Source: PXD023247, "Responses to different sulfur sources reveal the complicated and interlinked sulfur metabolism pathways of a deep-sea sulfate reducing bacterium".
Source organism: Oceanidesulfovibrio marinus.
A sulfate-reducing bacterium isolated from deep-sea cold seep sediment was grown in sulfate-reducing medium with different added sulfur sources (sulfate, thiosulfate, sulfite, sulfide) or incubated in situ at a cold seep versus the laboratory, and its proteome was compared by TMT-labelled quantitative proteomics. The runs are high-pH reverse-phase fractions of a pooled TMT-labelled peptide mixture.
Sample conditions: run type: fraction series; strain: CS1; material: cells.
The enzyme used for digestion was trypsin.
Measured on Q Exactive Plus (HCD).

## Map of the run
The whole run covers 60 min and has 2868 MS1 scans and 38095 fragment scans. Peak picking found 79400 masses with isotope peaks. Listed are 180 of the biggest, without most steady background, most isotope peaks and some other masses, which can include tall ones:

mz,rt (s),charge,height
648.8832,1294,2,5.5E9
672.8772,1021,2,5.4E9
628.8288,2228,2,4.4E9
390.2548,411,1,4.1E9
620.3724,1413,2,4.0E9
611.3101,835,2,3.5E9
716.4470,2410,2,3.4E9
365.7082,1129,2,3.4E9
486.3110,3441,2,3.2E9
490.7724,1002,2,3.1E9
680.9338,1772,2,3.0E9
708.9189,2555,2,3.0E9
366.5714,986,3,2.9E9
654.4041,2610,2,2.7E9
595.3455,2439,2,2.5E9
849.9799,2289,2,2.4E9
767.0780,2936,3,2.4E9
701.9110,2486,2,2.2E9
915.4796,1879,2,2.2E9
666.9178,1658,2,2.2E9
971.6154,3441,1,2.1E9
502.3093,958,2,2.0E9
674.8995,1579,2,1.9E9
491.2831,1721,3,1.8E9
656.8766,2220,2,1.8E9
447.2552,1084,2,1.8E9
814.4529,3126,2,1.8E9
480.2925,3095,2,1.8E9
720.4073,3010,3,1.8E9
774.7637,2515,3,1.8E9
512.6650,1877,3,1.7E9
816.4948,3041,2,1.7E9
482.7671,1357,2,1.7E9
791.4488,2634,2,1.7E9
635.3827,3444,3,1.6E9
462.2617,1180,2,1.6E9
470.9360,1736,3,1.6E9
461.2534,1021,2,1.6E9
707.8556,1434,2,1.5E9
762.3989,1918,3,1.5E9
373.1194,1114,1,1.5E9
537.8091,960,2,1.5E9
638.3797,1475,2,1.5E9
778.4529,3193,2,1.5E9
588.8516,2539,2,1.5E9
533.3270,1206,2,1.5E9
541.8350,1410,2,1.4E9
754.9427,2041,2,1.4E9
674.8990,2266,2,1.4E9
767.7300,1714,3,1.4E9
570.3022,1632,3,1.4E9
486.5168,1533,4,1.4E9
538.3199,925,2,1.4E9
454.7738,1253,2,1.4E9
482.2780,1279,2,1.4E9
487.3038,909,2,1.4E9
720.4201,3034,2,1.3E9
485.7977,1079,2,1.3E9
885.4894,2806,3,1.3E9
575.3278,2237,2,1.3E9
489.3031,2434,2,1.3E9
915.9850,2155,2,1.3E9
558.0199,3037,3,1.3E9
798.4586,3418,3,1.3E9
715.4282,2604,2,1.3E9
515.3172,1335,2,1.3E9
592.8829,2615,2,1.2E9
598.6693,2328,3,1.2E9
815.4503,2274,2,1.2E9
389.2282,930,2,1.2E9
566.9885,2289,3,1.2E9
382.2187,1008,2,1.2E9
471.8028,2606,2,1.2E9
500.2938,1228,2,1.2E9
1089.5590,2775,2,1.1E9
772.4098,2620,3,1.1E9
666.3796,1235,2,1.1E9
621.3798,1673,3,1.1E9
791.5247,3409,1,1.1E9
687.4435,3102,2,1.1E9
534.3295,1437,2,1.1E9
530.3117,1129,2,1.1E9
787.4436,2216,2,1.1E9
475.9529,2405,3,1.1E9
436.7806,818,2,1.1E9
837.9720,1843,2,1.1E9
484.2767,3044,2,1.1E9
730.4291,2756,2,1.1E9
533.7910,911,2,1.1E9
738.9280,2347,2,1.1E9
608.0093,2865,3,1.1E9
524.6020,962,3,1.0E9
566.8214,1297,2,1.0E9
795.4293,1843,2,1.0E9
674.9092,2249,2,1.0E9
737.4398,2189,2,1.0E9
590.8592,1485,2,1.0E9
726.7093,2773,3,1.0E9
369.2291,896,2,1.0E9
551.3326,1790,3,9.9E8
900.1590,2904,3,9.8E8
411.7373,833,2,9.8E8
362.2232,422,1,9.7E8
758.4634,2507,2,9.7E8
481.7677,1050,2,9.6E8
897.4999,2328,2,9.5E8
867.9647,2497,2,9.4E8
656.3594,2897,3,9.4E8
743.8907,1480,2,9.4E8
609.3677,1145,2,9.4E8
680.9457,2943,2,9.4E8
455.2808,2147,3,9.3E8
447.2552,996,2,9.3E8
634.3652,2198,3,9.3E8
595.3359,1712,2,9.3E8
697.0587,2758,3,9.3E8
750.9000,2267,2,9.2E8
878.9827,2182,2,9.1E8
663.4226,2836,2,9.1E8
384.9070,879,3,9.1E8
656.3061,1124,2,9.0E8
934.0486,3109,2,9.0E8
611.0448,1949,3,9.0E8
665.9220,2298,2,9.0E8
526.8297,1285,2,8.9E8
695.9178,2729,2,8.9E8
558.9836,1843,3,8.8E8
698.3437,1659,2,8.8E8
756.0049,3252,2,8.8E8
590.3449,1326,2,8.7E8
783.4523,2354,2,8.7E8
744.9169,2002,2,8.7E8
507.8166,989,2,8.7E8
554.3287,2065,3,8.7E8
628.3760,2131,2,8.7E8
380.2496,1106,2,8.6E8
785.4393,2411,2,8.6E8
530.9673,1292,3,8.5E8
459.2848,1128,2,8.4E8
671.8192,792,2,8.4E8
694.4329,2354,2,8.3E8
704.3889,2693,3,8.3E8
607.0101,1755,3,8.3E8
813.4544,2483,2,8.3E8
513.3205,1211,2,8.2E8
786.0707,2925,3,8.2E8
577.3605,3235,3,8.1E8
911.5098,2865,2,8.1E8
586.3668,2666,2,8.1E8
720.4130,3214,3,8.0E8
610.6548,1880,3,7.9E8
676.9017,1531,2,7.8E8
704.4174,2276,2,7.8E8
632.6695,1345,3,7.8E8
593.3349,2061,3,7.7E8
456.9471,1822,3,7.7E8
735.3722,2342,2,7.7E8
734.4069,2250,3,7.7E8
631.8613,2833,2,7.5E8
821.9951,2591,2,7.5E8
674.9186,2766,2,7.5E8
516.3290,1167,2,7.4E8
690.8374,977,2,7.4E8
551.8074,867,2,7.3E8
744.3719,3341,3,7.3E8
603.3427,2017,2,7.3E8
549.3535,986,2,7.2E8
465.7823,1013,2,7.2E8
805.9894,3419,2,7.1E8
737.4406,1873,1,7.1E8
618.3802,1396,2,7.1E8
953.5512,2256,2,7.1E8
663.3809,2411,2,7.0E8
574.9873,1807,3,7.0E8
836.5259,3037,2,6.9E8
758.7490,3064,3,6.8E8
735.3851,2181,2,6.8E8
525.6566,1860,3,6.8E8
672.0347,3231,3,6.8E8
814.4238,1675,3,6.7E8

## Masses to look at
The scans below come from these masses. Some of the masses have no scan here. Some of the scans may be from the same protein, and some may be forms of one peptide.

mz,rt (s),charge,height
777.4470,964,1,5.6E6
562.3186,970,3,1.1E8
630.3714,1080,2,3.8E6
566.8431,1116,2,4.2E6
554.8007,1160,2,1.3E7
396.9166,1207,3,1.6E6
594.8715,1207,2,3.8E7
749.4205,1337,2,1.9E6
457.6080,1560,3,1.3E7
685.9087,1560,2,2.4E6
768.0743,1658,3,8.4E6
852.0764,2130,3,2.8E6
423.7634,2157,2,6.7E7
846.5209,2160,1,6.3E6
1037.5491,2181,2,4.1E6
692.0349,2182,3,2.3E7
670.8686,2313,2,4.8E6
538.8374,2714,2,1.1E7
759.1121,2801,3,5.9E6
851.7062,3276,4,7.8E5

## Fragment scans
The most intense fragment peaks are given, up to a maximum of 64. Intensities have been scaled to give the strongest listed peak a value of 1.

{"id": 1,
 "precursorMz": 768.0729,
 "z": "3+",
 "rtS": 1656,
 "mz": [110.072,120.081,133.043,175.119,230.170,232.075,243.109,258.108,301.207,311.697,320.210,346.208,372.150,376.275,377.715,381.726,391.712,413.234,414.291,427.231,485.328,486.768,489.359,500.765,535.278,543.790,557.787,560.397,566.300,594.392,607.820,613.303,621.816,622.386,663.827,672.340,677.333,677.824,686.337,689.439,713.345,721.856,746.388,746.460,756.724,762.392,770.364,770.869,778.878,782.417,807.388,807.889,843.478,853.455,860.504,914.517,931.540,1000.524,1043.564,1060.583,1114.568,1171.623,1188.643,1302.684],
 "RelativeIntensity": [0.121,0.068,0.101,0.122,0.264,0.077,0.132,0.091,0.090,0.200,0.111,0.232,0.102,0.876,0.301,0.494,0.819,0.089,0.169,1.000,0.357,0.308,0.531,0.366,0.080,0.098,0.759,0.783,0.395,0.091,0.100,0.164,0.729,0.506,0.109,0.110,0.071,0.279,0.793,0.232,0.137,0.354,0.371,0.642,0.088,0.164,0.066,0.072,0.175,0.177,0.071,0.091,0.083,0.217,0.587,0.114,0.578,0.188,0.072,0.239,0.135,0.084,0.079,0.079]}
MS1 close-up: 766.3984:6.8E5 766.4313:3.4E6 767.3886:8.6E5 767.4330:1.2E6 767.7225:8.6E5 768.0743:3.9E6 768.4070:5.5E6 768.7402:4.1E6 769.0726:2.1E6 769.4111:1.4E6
Fragment annotation: 376.275 y1 +K(tmt), 489.359 y2 +L, 560.397 y3 +A, 689.439 y4 +E, 746.460 y5 +G, 860.504 y6 +N, 931.540 y7 +A, 1060.583 y8 +E, 1188.643 y9 +Q, 1302.684 y10 +N, 301.207 b1 +(tmt)-A, 414.291 b2 +I, 485.328 b3 +A, 622.386 b4 +H, 311.697 b4(2+), 782.417 b5 +C(cam), 391.712 b5(2+), 853.455 b6 +A, 427.231 b6(2+), 1000.524 b7 +F, 500.765 b7(2+), 1114.568 b8 +N, 557.787 b8(2+), 621.816 b9(2+) +Q, 686.337 b10(2+) +E, 721.856 b11(2+) +A, 778.878 b12(2+) +N, 807.388 b13(2+) +G, 843.478 y6-NH3, 914.517 y7-NH3, 1043.564 y8-NH3, 1171.623 y9-NH3, 613.303 b9-NH3(2+), 677.333 b10-H2O(2+), 677.824 b10-NH3(2+), 713.345 b11-NH3(2+), 770.364 b12-NH3(2+), 594.392 a4, 762.392 precursor-NH3(3+), 232.075 internal-C(cam)A, 243.109 internal-NQ, 258.108 internal-QE, 372.150 internal-NQE, 110.072 immonium H, 120.081 immonium F, 133.043 immonium C(cam), 230.170 intact tag, 770.869 b12-NH3(2+)+i, 807.889 b13(2+)+i
Candidate peptides:
1. (tmt)-AIAHC(cam)AFNQEANGEALK(tmt) 0.99
Protein: C4-dicarboxylate ABC transporter substrate-binding protein (DQK91_02430, A0A6P1ZLW4)

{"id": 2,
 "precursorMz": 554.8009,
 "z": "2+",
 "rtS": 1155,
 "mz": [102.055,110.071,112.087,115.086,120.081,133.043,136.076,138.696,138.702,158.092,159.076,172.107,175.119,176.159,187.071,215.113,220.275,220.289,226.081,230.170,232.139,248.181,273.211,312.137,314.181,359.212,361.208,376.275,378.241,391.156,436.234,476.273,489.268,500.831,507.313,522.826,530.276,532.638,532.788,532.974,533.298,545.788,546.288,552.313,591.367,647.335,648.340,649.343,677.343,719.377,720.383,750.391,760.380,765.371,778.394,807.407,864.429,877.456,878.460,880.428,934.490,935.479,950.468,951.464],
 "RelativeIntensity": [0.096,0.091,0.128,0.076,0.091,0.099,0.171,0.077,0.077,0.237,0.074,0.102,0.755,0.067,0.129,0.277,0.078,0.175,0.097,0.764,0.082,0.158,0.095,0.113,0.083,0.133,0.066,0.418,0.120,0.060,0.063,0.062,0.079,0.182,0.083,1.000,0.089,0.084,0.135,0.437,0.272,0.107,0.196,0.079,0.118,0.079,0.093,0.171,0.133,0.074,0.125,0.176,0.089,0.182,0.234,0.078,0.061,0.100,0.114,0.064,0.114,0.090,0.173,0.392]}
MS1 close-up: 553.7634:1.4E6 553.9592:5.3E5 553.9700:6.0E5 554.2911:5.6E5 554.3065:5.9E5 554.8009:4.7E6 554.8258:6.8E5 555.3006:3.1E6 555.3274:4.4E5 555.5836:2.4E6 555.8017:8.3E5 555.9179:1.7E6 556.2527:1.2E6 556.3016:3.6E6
Fragment annotation: 175.119 y1 +R, 232.139 y2 +G, 750.391 y7, 359.212 b1 +(tmt)-E, 530.276 b3 +NG, 677.343 b4 +F, 778.394 b5 +T, 877.456 b6 +V, 934.490 b7 +G, 158.092 y1-NH3, 215.113 y2-NH3, 314.181 y3-NH3, 760.380 b5-H2O, 545.788 precursor-H2O(2+), 546.288 precursor-NH3(2+), 102.055 immonium E, 112.087 immonium R-NH3, 120.081 immonium F, 230.170 intact tag
Candidate peptides:
1. (tmt)-ENGFTVGR 0.99
Protein: ACT domain-containing protein (DQK91_07130, A0A6P1ZK42)

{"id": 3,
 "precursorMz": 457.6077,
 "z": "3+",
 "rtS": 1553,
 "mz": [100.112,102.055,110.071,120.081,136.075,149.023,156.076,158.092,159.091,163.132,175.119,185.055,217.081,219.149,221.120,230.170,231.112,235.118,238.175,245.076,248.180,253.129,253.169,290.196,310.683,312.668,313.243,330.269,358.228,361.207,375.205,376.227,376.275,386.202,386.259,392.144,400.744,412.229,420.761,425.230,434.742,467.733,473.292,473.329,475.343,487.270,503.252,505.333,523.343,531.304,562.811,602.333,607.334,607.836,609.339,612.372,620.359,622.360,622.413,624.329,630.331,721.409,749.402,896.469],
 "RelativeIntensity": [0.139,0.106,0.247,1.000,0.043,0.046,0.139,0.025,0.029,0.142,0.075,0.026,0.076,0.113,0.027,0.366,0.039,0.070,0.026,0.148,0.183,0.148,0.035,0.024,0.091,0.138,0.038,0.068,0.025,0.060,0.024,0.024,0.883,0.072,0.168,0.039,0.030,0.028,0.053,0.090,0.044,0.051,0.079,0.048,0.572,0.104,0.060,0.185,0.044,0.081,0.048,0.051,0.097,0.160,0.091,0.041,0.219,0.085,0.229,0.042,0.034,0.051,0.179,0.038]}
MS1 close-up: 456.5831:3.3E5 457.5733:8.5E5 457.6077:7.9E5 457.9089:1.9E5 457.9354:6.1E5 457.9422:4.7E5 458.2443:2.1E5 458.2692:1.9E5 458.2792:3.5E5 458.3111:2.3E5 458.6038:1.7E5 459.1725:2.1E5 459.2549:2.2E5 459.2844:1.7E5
Fragment annotation: 376.275 y1 +K(tmt), 475.343 y2 +V, 238.175 y2(2+), 622.413 y3 +F, 376.227 y4(2+) +E, 612.372 y6(2+) +K(tmt)D, 505.333 b2 +FK(tmt), 253.169 b2(2+), 620.359 b3 +D, 310.683 b3(2+), 749.402 b4 +E, 375.205 b4(2+), 896.469 b5 +F, 425.230 y5-NH3(2+), 721.409 a4, 217.081 internal-DE-CO, 245.076 internal-DE, 392.144 internal-DEF, 473.292 internal-K(tmt)D, 602.333 internal-K(tmt)DE, 102.055 immonium E, 120.081 immonium F, 230.170 intact tag
Candidate peptides:
1. FK(tmt)DEFVK(tmt) 0.98
Protein: C4-dicarboxylate ABC transporter substrate-binding protein (DQK91_02430, A0A6P1ZLW4)

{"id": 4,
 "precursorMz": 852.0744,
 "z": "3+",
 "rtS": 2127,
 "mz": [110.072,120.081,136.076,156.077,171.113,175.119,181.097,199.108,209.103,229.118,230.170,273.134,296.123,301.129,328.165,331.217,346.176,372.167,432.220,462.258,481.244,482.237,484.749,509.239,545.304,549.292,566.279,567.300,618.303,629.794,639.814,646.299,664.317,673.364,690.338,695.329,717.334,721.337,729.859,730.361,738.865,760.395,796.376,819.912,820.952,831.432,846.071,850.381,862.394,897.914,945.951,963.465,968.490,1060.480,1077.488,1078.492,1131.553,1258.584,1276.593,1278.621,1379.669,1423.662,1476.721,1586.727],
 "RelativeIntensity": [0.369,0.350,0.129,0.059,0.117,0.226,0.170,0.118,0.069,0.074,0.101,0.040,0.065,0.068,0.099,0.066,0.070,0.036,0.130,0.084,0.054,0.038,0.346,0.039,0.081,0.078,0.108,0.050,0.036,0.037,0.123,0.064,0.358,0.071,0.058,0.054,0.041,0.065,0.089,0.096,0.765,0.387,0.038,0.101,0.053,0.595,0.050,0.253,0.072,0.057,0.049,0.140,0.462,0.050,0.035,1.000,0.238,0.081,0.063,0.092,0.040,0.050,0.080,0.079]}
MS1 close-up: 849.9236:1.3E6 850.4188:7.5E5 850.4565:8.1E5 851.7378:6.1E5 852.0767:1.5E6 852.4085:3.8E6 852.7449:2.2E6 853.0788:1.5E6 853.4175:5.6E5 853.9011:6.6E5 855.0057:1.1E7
Fragment annotation: 175.119 y1 +R, 432.220 y4 +GAE, 545.304 y5 +L, 673.364 y6 +Q, 760.395 y7 +S, 831.432 y8 +A, 968.490 y9 +H, 484.749 y9(2+), 1131.553 y10 +Y, 566.279 y10(2+), 1278.621 y11 +F, 639.814 y11(2+), 1379.669 y12 +T, 690.338 y12(2+), 1476.721 y13 +P, 738.865 y13(2+), 796.376 y14(2+) +D, 945.951 y17(2+) +GEL, 331.217 b1 +(tmt)-T, 462.258 b2 +M, 549.292 b3 +S, 664.317 b4 +N(deam), 721.337 b5 +G, 850.381 b6 +E, 963.465 b7 +L, 1078.492 b8 +D, 1276.593 b10 +PT, 1423.662 b11 +F, 1586.727 b12 +Y, 862.394 b13(2+) +H, 897.914 b14(2+) +A, 729.859 y13-H2O(2+), 1060.480 b8-H2O, 1258.584 b10-H2O, 846.071 precursor-H2O(3+), 171.113 internal-LG, 181.097 internal-PT-H2O, 199.108 internal-PT, 209.103 internal-HA, 229.118 internal-LD, 273.134 internal-YH-CO, 301.129 internal-YH, 328.165 internal-PTF-H2O, 346.176 internal-PTF, 372.167 internal-YHA, 509.239 internal-PTFY, 646.299 internal-PTFYH, 717.334 internal-PTFYHA, 110.072 immonium H, 120.081 immonium F, 136.076 immonium Y, 230.170 intact tag, 730.361 y13-H2O(2+)+i
Candidate peptides:
1. (tmt)-TMSN(deam)GELDPTFYHASQLGAER 0.99
Protein: C4-dicarboxylate ABC transporter substrate-binding protein (DQK91_02430, A0A6P1ZLW4)

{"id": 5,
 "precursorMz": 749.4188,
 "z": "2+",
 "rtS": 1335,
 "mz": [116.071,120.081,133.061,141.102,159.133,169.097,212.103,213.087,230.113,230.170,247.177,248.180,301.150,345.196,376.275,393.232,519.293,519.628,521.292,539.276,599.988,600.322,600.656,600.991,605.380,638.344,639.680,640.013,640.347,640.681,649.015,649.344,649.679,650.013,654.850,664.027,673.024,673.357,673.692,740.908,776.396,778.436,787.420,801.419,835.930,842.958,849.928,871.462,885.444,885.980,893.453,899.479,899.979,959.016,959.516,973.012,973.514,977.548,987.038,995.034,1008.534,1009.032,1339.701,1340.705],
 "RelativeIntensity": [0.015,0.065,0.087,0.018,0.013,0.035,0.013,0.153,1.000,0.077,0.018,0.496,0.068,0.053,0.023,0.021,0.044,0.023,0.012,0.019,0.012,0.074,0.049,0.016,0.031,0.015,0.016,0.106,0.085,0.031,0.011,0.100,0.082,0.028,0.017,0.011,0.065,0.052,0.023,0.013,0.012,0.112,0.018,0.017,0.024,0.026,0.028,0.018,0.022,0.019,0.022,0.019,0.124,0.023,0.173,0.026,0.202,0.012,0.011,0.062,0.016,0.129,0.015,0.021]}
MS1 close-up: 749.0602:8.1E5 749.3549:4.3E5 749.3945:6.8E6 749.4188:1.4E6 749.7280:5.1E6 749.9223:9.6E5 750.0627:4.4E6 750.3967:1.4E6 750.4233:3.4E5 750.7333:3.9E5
Fragment annotation: 376.275 y1 +K(tmt), 605.380 y3 +TQ, 977.548 y7, 393.232 b1 +(tmt)-Y, 521.292 b2 +Q, 778.436 b5 +GLS, 893.453 b6 +D, 740.908 precursor-NH3(2+), 230.170 intact tag
Candidate peptides:
1. (tmt)-YQGLSDTQK(tmt) 0.40
Protein: C4-dicarboxylate ABC transporter substrate-binding protein (DQK91_02430, A0A6P1ZLW4), if the peptide is right

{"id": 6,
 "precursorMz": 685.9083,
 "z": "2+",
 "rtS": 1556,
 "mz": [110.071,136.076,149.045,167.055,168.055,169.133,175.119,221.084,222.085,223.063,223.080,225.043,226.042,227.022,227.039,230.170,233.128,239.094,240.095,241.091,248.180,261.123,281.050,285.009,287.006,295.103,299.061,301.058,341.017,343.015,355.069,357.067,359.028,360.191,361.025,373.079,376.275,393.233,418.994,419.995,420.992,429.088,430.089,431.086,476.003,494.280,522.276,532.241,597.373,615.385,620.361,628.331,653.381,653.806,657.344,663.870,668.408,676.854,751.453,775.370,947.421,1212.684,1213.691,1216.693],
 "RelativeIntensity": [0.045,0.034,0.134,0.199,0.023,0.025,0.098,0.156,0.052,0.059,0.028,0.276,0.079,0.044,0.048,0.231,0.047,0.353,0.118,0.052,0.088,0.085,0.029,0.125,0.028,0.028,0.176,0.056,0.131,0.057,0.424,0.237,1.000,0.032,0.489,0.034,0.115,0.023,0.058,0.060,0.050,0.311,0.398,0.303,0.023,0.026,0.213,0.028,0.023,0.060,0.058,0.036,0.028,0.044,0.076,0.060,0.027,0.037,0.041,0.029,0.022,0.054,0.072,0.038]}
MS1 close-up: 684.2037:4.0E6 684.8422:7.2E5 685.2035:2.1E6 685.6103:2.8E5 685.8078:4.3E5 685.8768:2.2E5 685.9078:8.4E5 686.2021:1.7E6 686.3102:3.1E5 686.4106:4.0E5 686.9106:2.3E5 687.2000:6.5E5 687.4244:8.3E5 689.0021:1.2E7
Fragment annotation: no assignments
Candidate peptides: no peptide assigned

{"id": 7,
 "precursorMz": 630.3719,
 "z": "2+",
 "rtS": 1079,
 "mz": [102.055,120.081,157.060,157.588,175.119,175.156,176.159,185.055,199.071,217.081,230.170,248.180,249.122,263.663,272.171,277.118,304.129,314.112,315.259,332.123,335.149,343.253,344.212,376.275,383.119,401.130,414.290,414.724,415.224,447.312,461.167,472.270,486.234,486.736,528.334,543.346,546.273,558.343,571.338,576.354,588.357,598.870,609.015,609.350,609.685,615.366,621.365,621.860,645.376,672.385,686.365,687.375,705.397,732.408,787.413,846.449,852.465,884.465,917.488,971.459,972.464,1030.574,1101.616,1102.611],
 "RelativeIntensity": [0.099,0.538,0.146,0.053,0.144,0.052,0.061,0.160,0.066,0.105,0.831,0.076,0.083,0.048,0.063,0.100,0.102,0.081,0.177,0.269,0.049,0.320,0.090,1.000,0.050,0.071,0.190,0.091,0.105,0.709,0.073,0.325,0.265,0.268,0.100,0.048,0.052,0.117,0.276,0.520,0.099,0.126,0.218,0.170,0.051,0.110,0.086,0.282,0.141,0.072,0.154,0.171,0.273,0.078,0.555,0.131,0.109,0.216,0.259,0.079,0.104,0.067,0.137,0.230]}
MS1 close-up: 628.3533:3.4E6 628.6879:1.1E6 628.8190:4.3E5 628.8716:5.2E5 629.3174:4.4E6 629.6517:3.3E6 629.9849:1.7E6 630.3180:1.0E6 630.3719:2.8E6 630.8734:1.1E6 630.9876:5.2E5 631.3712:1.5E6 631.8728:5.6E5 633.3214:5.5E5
Fragment annotation: 376.275 y1 +K(tmt), 588.357 y3 +PD, 645.376 y4 +G, 732.408 y5 +S, 846.449 y6 +N, 917.488 y7 +A, 343.253 b1 +(tmt)-I, 414.290 b2 +A, 528.334 b3 +N, 615.366 b4 +S, 672.385 b5 +G, 884.465 b7 +PD, 414.724 y6-H2O(2+), 315.259 a1, 621.365 precursor-H2O(2+), 621.860 precursor-NH3(2+), 230.170 intact tag
Candidate peptides:
1. (tmt)-IANSGPDK(tmt) 0.99
Protein: C4-dicarboxylate ABC transporter substrate-binding protein (DQK91_02430, A0A6P1ZLW4)

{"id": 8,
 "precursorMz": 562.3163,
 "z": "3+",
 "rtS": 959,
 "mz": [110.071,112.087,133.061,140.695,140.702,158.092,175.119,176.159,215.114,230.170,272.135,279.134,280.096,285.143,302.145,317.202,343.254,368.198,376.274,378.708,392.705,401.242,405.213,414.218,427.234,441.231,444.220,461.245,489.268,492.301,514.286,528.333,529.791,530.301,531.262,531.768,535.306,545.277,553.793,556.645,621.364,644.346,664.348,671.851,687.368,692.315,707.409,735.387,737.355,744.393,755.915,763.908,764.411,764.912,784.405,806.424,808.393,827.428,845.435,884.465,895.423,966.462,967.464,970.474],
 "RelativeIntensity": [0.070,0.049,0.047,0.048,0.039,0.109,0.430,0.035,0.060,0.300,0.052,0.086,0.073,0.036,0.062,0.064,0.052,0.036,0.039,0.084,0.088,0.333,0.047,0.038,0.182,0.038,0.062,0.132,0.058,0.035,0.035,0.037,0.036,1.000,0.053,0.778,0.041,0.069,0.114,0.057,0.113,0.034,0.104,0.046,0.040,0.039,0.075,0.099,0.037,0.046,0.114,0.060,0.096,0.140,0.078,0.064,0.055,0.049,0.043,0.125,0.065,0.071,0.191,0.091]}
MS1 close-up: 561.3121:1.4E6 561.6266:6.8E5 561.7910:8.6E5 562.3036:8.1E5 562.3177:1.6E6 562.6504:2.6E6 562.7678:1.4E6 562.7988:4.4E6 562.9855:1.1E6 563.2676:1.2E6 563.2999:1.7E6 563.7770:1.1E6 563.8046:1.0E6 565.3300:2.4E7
Fragment annotation: 175.119 y1 +R, 444.220 y4 +PGN(deam), 401.242 y5(2+) +K(tmt), 671.851 y11(2+), 343.254 b1 +(tmt)-I, 528.333 b3 +AN, 884.465 b7, 621.364 b8(2+) +K(tmt), 755.915 b11(2+) +PGN(deam), 158.092 y1-NH3, 272.135 y2-H2O, 556.645 precursor-NH3(3+), 112.087 immonium R-NH3, 230.170 intact tag
Candidate peptides:
1. (tmt)-IANSGPDK(tmt)PGN(deam)R 0.25
Protein: C4-dicarboxylate ABC transporter substrate-binding protein (DQK91_02430, A0A6P1ZLW4), if the peptide is right

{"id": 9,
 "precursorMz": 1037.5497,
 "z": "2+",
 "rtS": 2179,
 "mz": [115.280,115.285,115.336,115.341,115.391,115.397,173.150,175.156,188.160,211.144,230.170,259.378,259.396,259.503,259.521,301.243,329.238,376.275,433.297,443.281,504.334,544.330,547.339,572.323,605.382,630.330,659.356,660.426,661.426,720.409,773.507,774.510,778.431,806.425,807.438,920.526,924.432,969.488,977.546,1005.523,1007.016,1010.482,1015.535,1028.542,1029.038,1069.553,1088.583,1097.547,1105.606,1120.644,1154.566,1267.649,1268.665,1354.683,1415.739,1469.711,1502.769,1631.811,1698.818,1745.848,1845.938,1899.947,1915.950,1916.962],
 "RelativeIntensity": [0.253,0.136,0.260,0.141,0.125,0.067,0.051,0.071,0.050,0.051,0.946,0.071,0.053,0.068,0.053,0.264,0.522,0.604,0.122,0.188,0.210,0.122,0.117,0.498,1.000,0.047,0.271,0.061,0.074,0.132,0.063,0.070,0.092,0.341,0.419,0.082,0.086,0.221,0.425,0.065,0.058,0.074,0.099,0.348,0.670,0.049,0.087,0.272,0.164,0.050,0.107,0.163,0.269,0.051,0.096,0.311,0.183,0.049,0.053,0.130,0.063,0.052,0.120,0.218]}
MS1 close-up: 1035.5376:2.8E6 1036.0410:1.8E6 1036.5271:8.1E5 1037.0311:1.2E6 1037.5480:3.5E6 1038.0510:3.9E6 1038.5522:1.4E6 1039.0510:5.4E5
Fragment annotation: 376.275 y1 +K(tmt), 504.334 y2 +Q, 605.382 y3 +T, 720.409 y4 +D, 807.438 y5 +S, 920.526 y6 +L, 977.546 y7 +G, 1105.606 y8 +Q, 1268.665 y9 +Y, 1415.739 y10 +F, 1502.769 y11 +S, 1631.811 y12 +E, 1745.848 y13 +N, 329.238 b1 +(tmt)-V, 443.281 b2 +N, 572.323 b3 +E, 659.356 b4 +S, 806.425 b5 +F, 969.488 b6 +Y, 1097.547 b7 +Q, 1154.566 b8 +G, 1267.649 b9 +L, 1354.683 b10 +S, 1469.711 b11 +D, 1698.818 b13 +TQ, 1088.583 y8-NH3, 301.243 a1, 544.330 a3, 778.431 a5, 1069.553 a7, 1028.542 precursor-H2O(2+), 1029.038 precursor-NH3(2+), 230.170 intact tag
Candidate peptides:
1. (tmt)-VNESFYQGLSDTQK(tmt) 0.99
Protein: C4-dicarboxylate ABC transporter substrate-binding protein (DQK91_02430, A0A6P1ZLW4)

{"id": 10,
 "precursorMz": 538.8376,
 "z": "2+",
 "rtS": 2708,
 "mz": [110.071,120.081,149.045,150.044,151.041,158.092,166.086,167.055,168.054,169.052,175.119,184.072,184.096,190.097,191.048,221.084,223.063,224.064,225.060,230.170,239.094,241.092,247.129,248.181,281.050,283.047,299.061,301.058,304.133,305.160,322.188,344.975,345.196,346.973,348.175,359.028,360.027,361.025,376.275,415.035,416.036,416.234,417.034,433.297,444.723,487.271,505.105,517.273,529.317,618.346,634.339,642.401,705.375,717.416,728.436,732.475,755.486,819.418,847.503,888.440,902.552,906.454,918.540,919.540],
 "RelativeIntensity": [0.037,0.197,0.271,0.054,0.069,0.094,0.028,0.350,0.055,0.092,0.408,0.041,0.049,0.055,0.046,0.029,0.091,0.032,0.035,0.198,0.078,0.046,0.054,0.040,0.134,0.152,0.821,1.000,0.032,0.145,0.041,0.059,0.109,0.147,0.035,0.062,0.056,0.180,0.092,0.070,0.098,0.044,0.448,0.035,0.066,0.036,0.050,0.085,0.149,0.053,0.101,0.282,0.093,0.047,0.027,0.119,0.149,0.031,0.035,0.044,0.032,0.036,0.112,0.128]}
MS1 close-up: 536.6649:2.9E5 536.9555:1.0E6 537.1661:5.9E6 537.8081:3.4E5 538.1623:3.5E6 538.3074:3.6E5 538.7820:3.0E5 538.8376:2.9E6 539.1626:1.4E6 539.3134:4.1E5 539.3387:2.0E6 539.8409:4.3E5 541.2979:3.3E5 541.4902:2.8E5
Fragment annotation: 175.119 y1 +R, 322.188 y2 +F, 732.475 y6, 345.196 b1 +(tmt)-N(deam), 416.234 b2 +A, 529.317 b3 +I, 642.401 b4 +L, 755.486 b5 +I, 902.552 b6 +F, 158.092 y1-NH3, 305.160 y2-NH3, 120.081 immonium F, 230.170 intact tag
Candidate peptides:
1. (tmt)-N(deam)AILIFR 0.99
Protein: ACT domain-containing protein (DQK91_07130, A0A6P1ZK42)

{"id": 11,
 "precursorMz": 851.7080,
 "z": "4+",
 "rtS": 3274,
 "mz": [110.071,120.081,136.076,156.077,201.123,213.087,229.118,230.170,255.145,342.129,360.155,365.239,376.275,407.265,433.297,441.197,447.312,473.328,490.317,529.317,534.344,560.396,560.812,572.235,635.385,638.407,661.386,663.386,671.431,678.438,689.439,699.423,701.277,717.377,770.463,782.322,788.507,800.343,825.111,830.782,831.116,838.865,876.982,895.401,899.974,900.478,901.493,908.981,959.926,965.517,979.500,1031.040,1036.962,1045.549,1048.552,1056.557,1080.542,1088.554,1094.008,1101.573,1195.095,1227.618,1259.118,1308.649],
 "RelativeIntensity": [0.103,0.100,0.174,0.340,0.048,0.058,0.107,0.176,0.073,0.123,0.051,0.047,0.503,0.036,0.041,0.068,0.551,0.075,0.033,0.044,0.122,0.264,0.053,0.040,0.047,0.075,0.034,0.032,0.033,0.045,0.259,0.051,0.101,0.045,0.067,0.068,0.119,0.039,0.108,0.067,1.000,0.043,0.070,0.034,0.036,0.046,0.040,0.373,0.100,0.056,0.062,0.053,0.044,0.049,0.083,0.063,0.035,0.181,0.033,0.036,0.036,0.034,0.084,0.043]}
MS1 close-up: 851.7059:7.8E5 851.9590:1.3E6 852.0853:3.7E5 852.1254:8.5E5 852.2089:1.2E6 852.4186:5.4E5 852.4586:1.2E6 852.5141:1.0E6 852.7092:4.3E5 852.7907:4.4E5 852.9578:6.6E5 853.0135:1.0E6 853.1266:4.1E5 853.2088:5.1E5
Fragment annotation: 376.275 y1 +K(tmt), 447.312 y2 +A, 560.396 y3 +L, 689.439 y4 +E, 788.507 y5 +V, 529.317 b3 +(tmt)-GLE, 699.423 b5 +IG, 770.463 b6 +A, 1048.552 b8 +YD, 908.981 b12(2+), 1031.040 b14(2+) +PF, 1088.554 b15(2+) +D, 1259.118 b18(2+) +PDE, 1308.649 b19(2+) +V, 671.431 y4-H2O, 1227.618 y17-NH3(2+), 899.974 b12-H2O(2+), 201.123 internal-EV-CO, 213.087 internal-DP, 229.118 internal-EV, 342.129 internal-PDE, 360.155 internal-PFD, 441.197 internal-PDEV, 572.235 internal-PFDPD, 701.277 internal-PFDPDE, 120.081 immonium F, 136.076 immonium Y, 230.170 intact tag, 900.478 b12-H2O(2+)+i
Candidate peptides:
1. (tmt)-GLEIGAYDYM(ox)TK(tmt)PFDPDEVVELAK(tmt) 0.99
Protein: Response regulator (DQK91_09190, A0A6P1ZGV3)

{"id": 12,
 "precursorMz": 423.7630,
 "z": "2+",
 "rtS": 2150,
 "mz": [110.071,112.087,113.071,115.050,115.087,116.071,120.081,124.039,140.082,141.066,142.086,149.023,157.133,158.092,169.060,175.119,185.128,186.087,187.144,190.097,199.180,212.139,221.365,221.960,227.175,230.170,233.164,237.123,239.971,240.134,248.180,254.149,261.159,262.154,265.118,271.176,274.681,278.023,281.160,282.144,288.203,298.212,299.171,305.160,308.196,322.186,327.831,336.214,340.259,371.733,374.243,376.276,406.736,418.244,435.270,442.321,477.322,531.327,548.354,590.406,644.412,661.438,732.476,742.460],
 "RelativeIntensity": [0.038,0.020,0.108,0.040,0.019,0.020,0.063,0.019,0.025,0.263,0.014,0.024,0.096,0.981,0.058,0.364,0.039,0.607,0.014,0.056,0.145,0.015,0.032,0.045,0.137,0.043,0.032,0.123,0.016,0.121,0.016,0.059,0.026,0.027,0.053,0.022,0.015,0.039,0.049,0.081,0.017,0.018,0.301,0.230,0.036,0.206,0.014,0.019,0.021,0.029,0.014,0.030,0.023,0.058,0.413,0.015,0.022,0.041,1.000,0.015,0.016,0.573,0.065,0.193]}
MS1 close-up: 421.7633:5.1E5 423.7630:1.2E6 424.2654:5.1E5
Relative to scan 10, the neutral mass is about 230.15 Da lighter. Recurring here: scan 10's y1, y2 and y6. Shifted by that mass: that scan's b2 to 186.087, b3 to 299.171.
Fragment annotation: 175.119 y1 +R, 322.186 y2 +F, 435.270 y3 +I, 548.354 y4 +L, 274.681 y4(2+), 661.438 y5 +I, 732.476 y6 +A, 186.087 b2 +NA, 299.171 b3 +I, 305.160 y2-NH3, 418.244 y3-NH3, 531.327 y4-NH3, 644.412 y5-NH3, 169.060 b2-NH3, 281.160 b3-H2O, 282.144 b3-NH3, 158.092 a2, 271.176 a3, 157.133 internal-AI-CO, 185.128 internal-AI, 199.180 internal-IL-CO, 227.175 internal-IL, 233.164 internal-IF-CO, 261.159 internal-IF, 298.212 internal-AIL, 340.259 internal-ILI, 374.243 internal-LIF, 112.087 immonium R-NH3, 120.081 immonium F
Candidate peptides:
1. NAILIFR 0.99
Protein: ACT domain-containing protein (DQK91_07130, A0A6P1ZK42)

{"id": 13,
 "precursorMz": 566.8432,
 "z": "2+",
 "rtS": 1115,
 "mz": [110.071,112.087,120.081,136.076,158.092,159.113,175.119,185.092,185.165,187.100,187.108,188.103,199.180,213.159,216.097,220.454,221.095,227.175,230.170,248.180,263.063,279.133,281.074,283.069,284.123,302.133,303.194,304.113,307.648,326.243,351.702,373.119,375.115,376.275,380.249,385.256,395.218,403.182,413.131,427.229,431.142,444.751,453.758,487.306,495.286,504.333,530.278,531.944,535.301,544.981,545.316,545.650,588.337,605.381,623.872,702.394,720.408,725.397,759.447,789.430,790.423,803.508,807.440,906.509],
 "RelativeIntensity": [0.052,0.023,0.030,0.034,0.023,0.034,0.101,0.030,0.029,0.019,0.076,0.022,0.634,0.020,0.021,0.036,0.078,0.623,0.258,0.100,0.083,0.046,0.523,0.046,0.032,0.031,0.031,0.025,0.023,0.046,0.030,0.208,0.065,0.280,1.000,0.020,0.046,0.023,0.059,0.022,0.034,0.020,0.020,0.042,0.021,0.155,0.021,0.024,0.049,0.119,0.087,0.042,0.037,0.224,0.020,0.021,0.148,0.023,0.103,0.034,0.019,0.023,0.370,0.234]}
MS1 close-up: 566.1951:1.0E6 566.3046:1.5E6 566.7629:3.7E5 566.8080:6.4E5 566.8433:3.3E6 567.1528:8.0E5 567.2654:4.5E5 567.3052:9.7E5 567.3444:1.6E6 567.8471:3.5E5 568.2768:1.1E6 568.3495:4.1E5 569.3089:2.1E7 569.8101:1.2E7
Fragment annotation: 376.275 y1 +K(tmt), 504.333 y2 +Q, 605.381 y3 +T, 720.408 y4 +D, 807.440 y5 +S, 906.509 y6 +V, 453.758 y6(2+), 227.175 b2 +LI, 326.243 b3 +V, 487.306 y2-NH3, 702.394 y4-H2O, 351.702 y4-H2O(2+), 789.430 y5-H2O, 395.218 y5-H2O(2+), 444.751 y6-H2O(2+), 199.180 a2, 159.113 internal-VS-CO, 185.165 internal-IV-CO, 187.108 internal-VS, 213.159 internal-IV, 284.123 internal-VSD-H2O, 302.133 internal-VSD, 304.113 internal-SDT, 403.182 internal-VSDT, 230.170 intact tag
Candidate peptides:
1. LIVSDTQK(tmt) 0.99
Protein: ACT domain-containing protein (DQK91_07130, A0A6P1ZK42)

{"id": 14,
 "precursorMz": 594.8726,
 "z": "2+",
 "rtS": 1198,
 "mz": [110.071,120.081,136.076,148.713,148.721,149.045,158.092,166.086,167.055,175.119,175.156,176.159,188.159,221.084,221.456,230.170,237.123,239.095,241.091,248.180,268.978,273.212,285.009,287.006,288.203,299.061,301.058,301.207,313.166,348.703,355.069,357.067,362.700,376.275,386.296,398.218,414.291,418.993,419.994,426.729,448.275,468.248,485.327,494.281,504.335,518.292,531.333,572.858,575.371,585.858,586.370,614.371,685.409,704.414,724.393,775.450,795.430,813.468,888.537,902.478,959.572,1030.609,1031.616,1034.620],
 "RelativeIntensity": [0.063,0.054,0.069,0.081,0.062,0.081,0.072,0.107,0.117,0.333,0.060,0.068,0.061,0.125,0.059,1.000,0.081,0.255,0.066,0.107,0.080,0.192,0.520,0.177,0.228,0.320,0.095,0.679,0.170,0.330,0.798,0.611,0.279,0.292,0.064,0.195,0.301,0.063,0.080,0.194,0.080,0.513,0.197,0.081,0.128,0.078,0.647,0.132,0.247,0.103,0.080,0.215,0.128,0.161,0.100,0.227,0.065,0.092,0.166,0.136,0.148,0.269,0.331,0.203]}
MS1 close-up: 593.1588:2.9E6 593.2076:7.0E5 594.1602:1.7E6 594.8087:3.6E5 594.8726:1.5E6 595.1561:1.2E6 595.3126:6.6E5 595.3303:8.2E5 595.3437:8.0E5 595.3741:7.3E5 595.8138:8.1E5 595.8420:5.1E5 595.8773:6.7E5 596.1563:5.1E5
Fragment annotation: 376.275 y1 +K(tmt), 504.335 y2 +Q, 575.371 y3 +A, 704.414 y4 +E, 775.450 y5 +A, 888.537 y6 +L, 301.207 b1 +(tmt)-A, 414.291 b2 +L, 485.327 b3 +A, 614.371 b4 +E, 685.409 b5 +A, 813.468 b6 +Q, 273.212 a1, 386.296 a2, 230.170 intact tag
Candidate peptides:
1. (tmt)-ALAEAQK(tmt) 0.99
Protein: C4-dicarboxylate ABC transporter substrate-binding protein (DQK91_02430, A0A6P1ZLW4)

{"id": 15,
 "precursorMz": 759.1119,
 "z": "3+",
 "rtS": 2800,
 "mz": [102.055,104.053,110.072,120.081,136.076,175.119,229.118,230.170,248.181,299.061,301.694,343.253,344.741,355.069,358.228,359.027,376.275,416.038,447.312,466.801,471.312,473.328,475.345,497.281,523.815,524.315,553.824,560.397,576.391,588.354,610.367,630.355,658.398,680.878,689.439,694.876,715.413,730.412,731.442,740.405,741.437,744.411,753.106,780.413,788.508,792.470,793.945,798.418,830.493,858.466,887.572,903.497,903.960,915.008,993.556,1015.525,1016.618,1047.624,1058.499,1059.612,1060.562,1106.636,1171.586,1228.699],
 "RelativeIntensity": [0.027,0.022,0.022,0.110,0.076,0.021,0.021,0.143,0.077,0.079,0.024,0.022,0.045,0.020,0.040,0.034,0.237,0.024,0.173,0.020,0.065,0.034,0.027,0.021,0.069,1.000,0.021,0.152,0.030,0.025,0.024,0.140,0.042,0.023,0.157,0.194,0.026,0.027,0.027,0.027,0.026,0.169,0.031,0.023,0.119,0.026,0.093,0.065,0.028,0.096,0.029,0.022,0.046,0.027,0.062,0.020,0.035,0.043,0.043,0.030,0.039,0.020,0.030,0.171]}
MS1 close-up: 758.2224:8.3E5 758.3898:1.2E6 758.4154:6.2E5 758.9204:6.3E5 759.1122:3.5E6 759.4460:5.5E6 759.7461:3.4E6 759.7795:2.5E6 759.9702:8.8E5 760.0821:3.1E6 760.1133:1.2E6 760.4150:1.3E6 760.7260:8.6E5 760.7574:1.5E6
Relative to scan 11, this peptide measures about 1128.49 Da lighter. Recurring here: that scan's y1, y2, y3, y4 and y5. Moved by the same mass, divided by the ion's charge: scan 11's b12(2+) to 344.741 (b2(2+) here), b14(2+) to 466.801 (b4(2+) here), b15(2+) to 524.315 (b5(2+) here), b18(2+) to 694.876 (b8(2+) here), b19(2+) to 744.411 (b9(2+) here).
Fragment annotation: 376.275 y1 +K(tmt), 447.312 y2 +A, 560.397 y3 +L, 689.439 y4 +E, 788.508 y5 +V, 887.572 y6 +V, 1016.618 y7 +E, 1228.699 y9 +PD, 344.741 b2(2+) +(tmt)-TK(tmt), 466.801 b4(2+) +PF, 1047.624 b5 +D, 524.315 b5(2+), 630.355 b7(2+) +PD, 694.876 b8(2+) +E, 744.411 b9(2+) +V, 793.945 b10(2+) +V, 858.466 b11(2+) +E, 915.008 b12(2+) +L, 753.106 precursor-H2O(3+), 229.118 internal-EV, 102.055 immonium E, 120.081 immonium F, 230.170 intact tag
Candidate peptides:
1. (tmt)-TK(tmt)PFDPDEVVELAK(tmt) 0.99
Protein: Response regulator (DQK91_09190, A0A6P1ZGV3)

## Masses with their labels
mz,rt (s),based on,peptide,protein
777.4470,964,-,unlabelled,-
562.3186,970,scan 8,(tmt)-IANSGPDK(tmt)PGN(deam)R (only a guess),"C4-dicarboxylate ABC transporter substrate-binding protein (A0A6P1ZLW4), if the peptide is right"
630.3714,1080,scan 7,(tmt)-IANSGPDK(tmt),C4-dicarboxylate ABC transporter substrate-binding protein (A0A6P1ZLW4)
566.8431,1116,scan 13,LIVSDTQK(tmt),ACT domain-containing protein (A0A6P1ZK42)
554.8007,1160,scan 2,(tmt)-ENGFTVGR,ACT domain-containing protein (A0A6P1ZK42)
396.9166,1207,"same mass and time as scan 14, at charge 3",(tmt)-ALAEAQK(tmt),C4-dicarboxylate ABC transporter substrate-binding protein (A0A6P1ZLW4)
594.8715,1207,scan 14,(tmt)-ALAEAQK(tmt),C4-dicarboxylate ABC transporter substrate-binding protein (A0A6P1ZLW4)
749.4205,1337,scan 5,(tmt)-YQGLSDTQK(tmt) (only a guess),"C4-dicarboxylate ABC transporter substrate-binding protein (A0A6P1ZLW4), if the peptide is right"
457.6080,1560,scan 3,FK(tmt)DEFVK(tmt),C4-dicarboxylate ABC transporter substrate-binding protein (A0A6P1ZLW4)
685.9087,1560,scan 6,unlabelled,-
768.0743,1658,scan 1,(tmt)-AIAHC(cam)AFNQEANGEALK(tmt),C4-dicarboxylate ABC transporter substrate-binding protein (A0A6P1ZLW4)
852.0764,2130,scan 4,(tmt)-TMSN(deam)GELDPTFYHASQLGAER,C4-dicarboxylate ABC transporter substrate-binding protein (A0A6P1ZLW4)
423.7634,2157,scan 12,NAILIFR,ACT domain-containing protein (A0A6P1ZK42)
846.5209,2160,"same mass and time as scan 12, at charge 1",NAILIFR,ACT domain-containing protein (A0A6P1ZK42)
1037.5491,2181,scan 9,(tmt)-VNESFYQGLSDTQK(tmt),C4-dicarboxylate ABC transporter substrate-binding protein (A0A6P1ZLW4)
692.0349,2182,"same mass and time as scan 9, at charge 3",(tmt)-VNESFYQGLSDTQK(tmt),C4-dicarboxylate ABC transporter substrate-binding protein (A0A6P1ZLW4)
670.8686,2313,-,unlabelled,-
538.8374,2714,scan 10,(tmt)-N(deam)AILIFR,ACT domain-containing protein (A0A6P1ZK42)
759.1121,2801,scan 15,(tmt)-TK(tmt)PFDPDEVVELAK(tmt),Response regulator (A0A6P1ZGV3)
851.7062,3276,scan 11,(tmt)-GLEIGAYDYM(ox)TK(tmt)PFDPDEVVELAK(tmt),Response regulator (A0A6P1ZGV3)

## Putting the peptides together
- Scans 1, 3, 4, 7, 9 and 14: 6 peptides of C4-dicarboxylate ABC transporter substrate-binding protein (DQK91_02430, A0A6P1ZLW4). These scans cover residues 30-37, 55-75, 130-136, 243-256, 267-283 and 356-362 of its 362 residues. Scans 5 and 8 may belong here too.
- Scans 2, 10, 12 and 13: 3 peptides of ACT domain-containing protein (DQK91_07130, A0A6P1ZK42). These scans cover residues 47-54, 61-68 and 110-116 of its 143 residues.
- Scans 11 and 15: 2 peptides of Response regulator (DQK91_09190, A0A6P1ZGV3). These scans cover residues 98-121 of its 128 residues.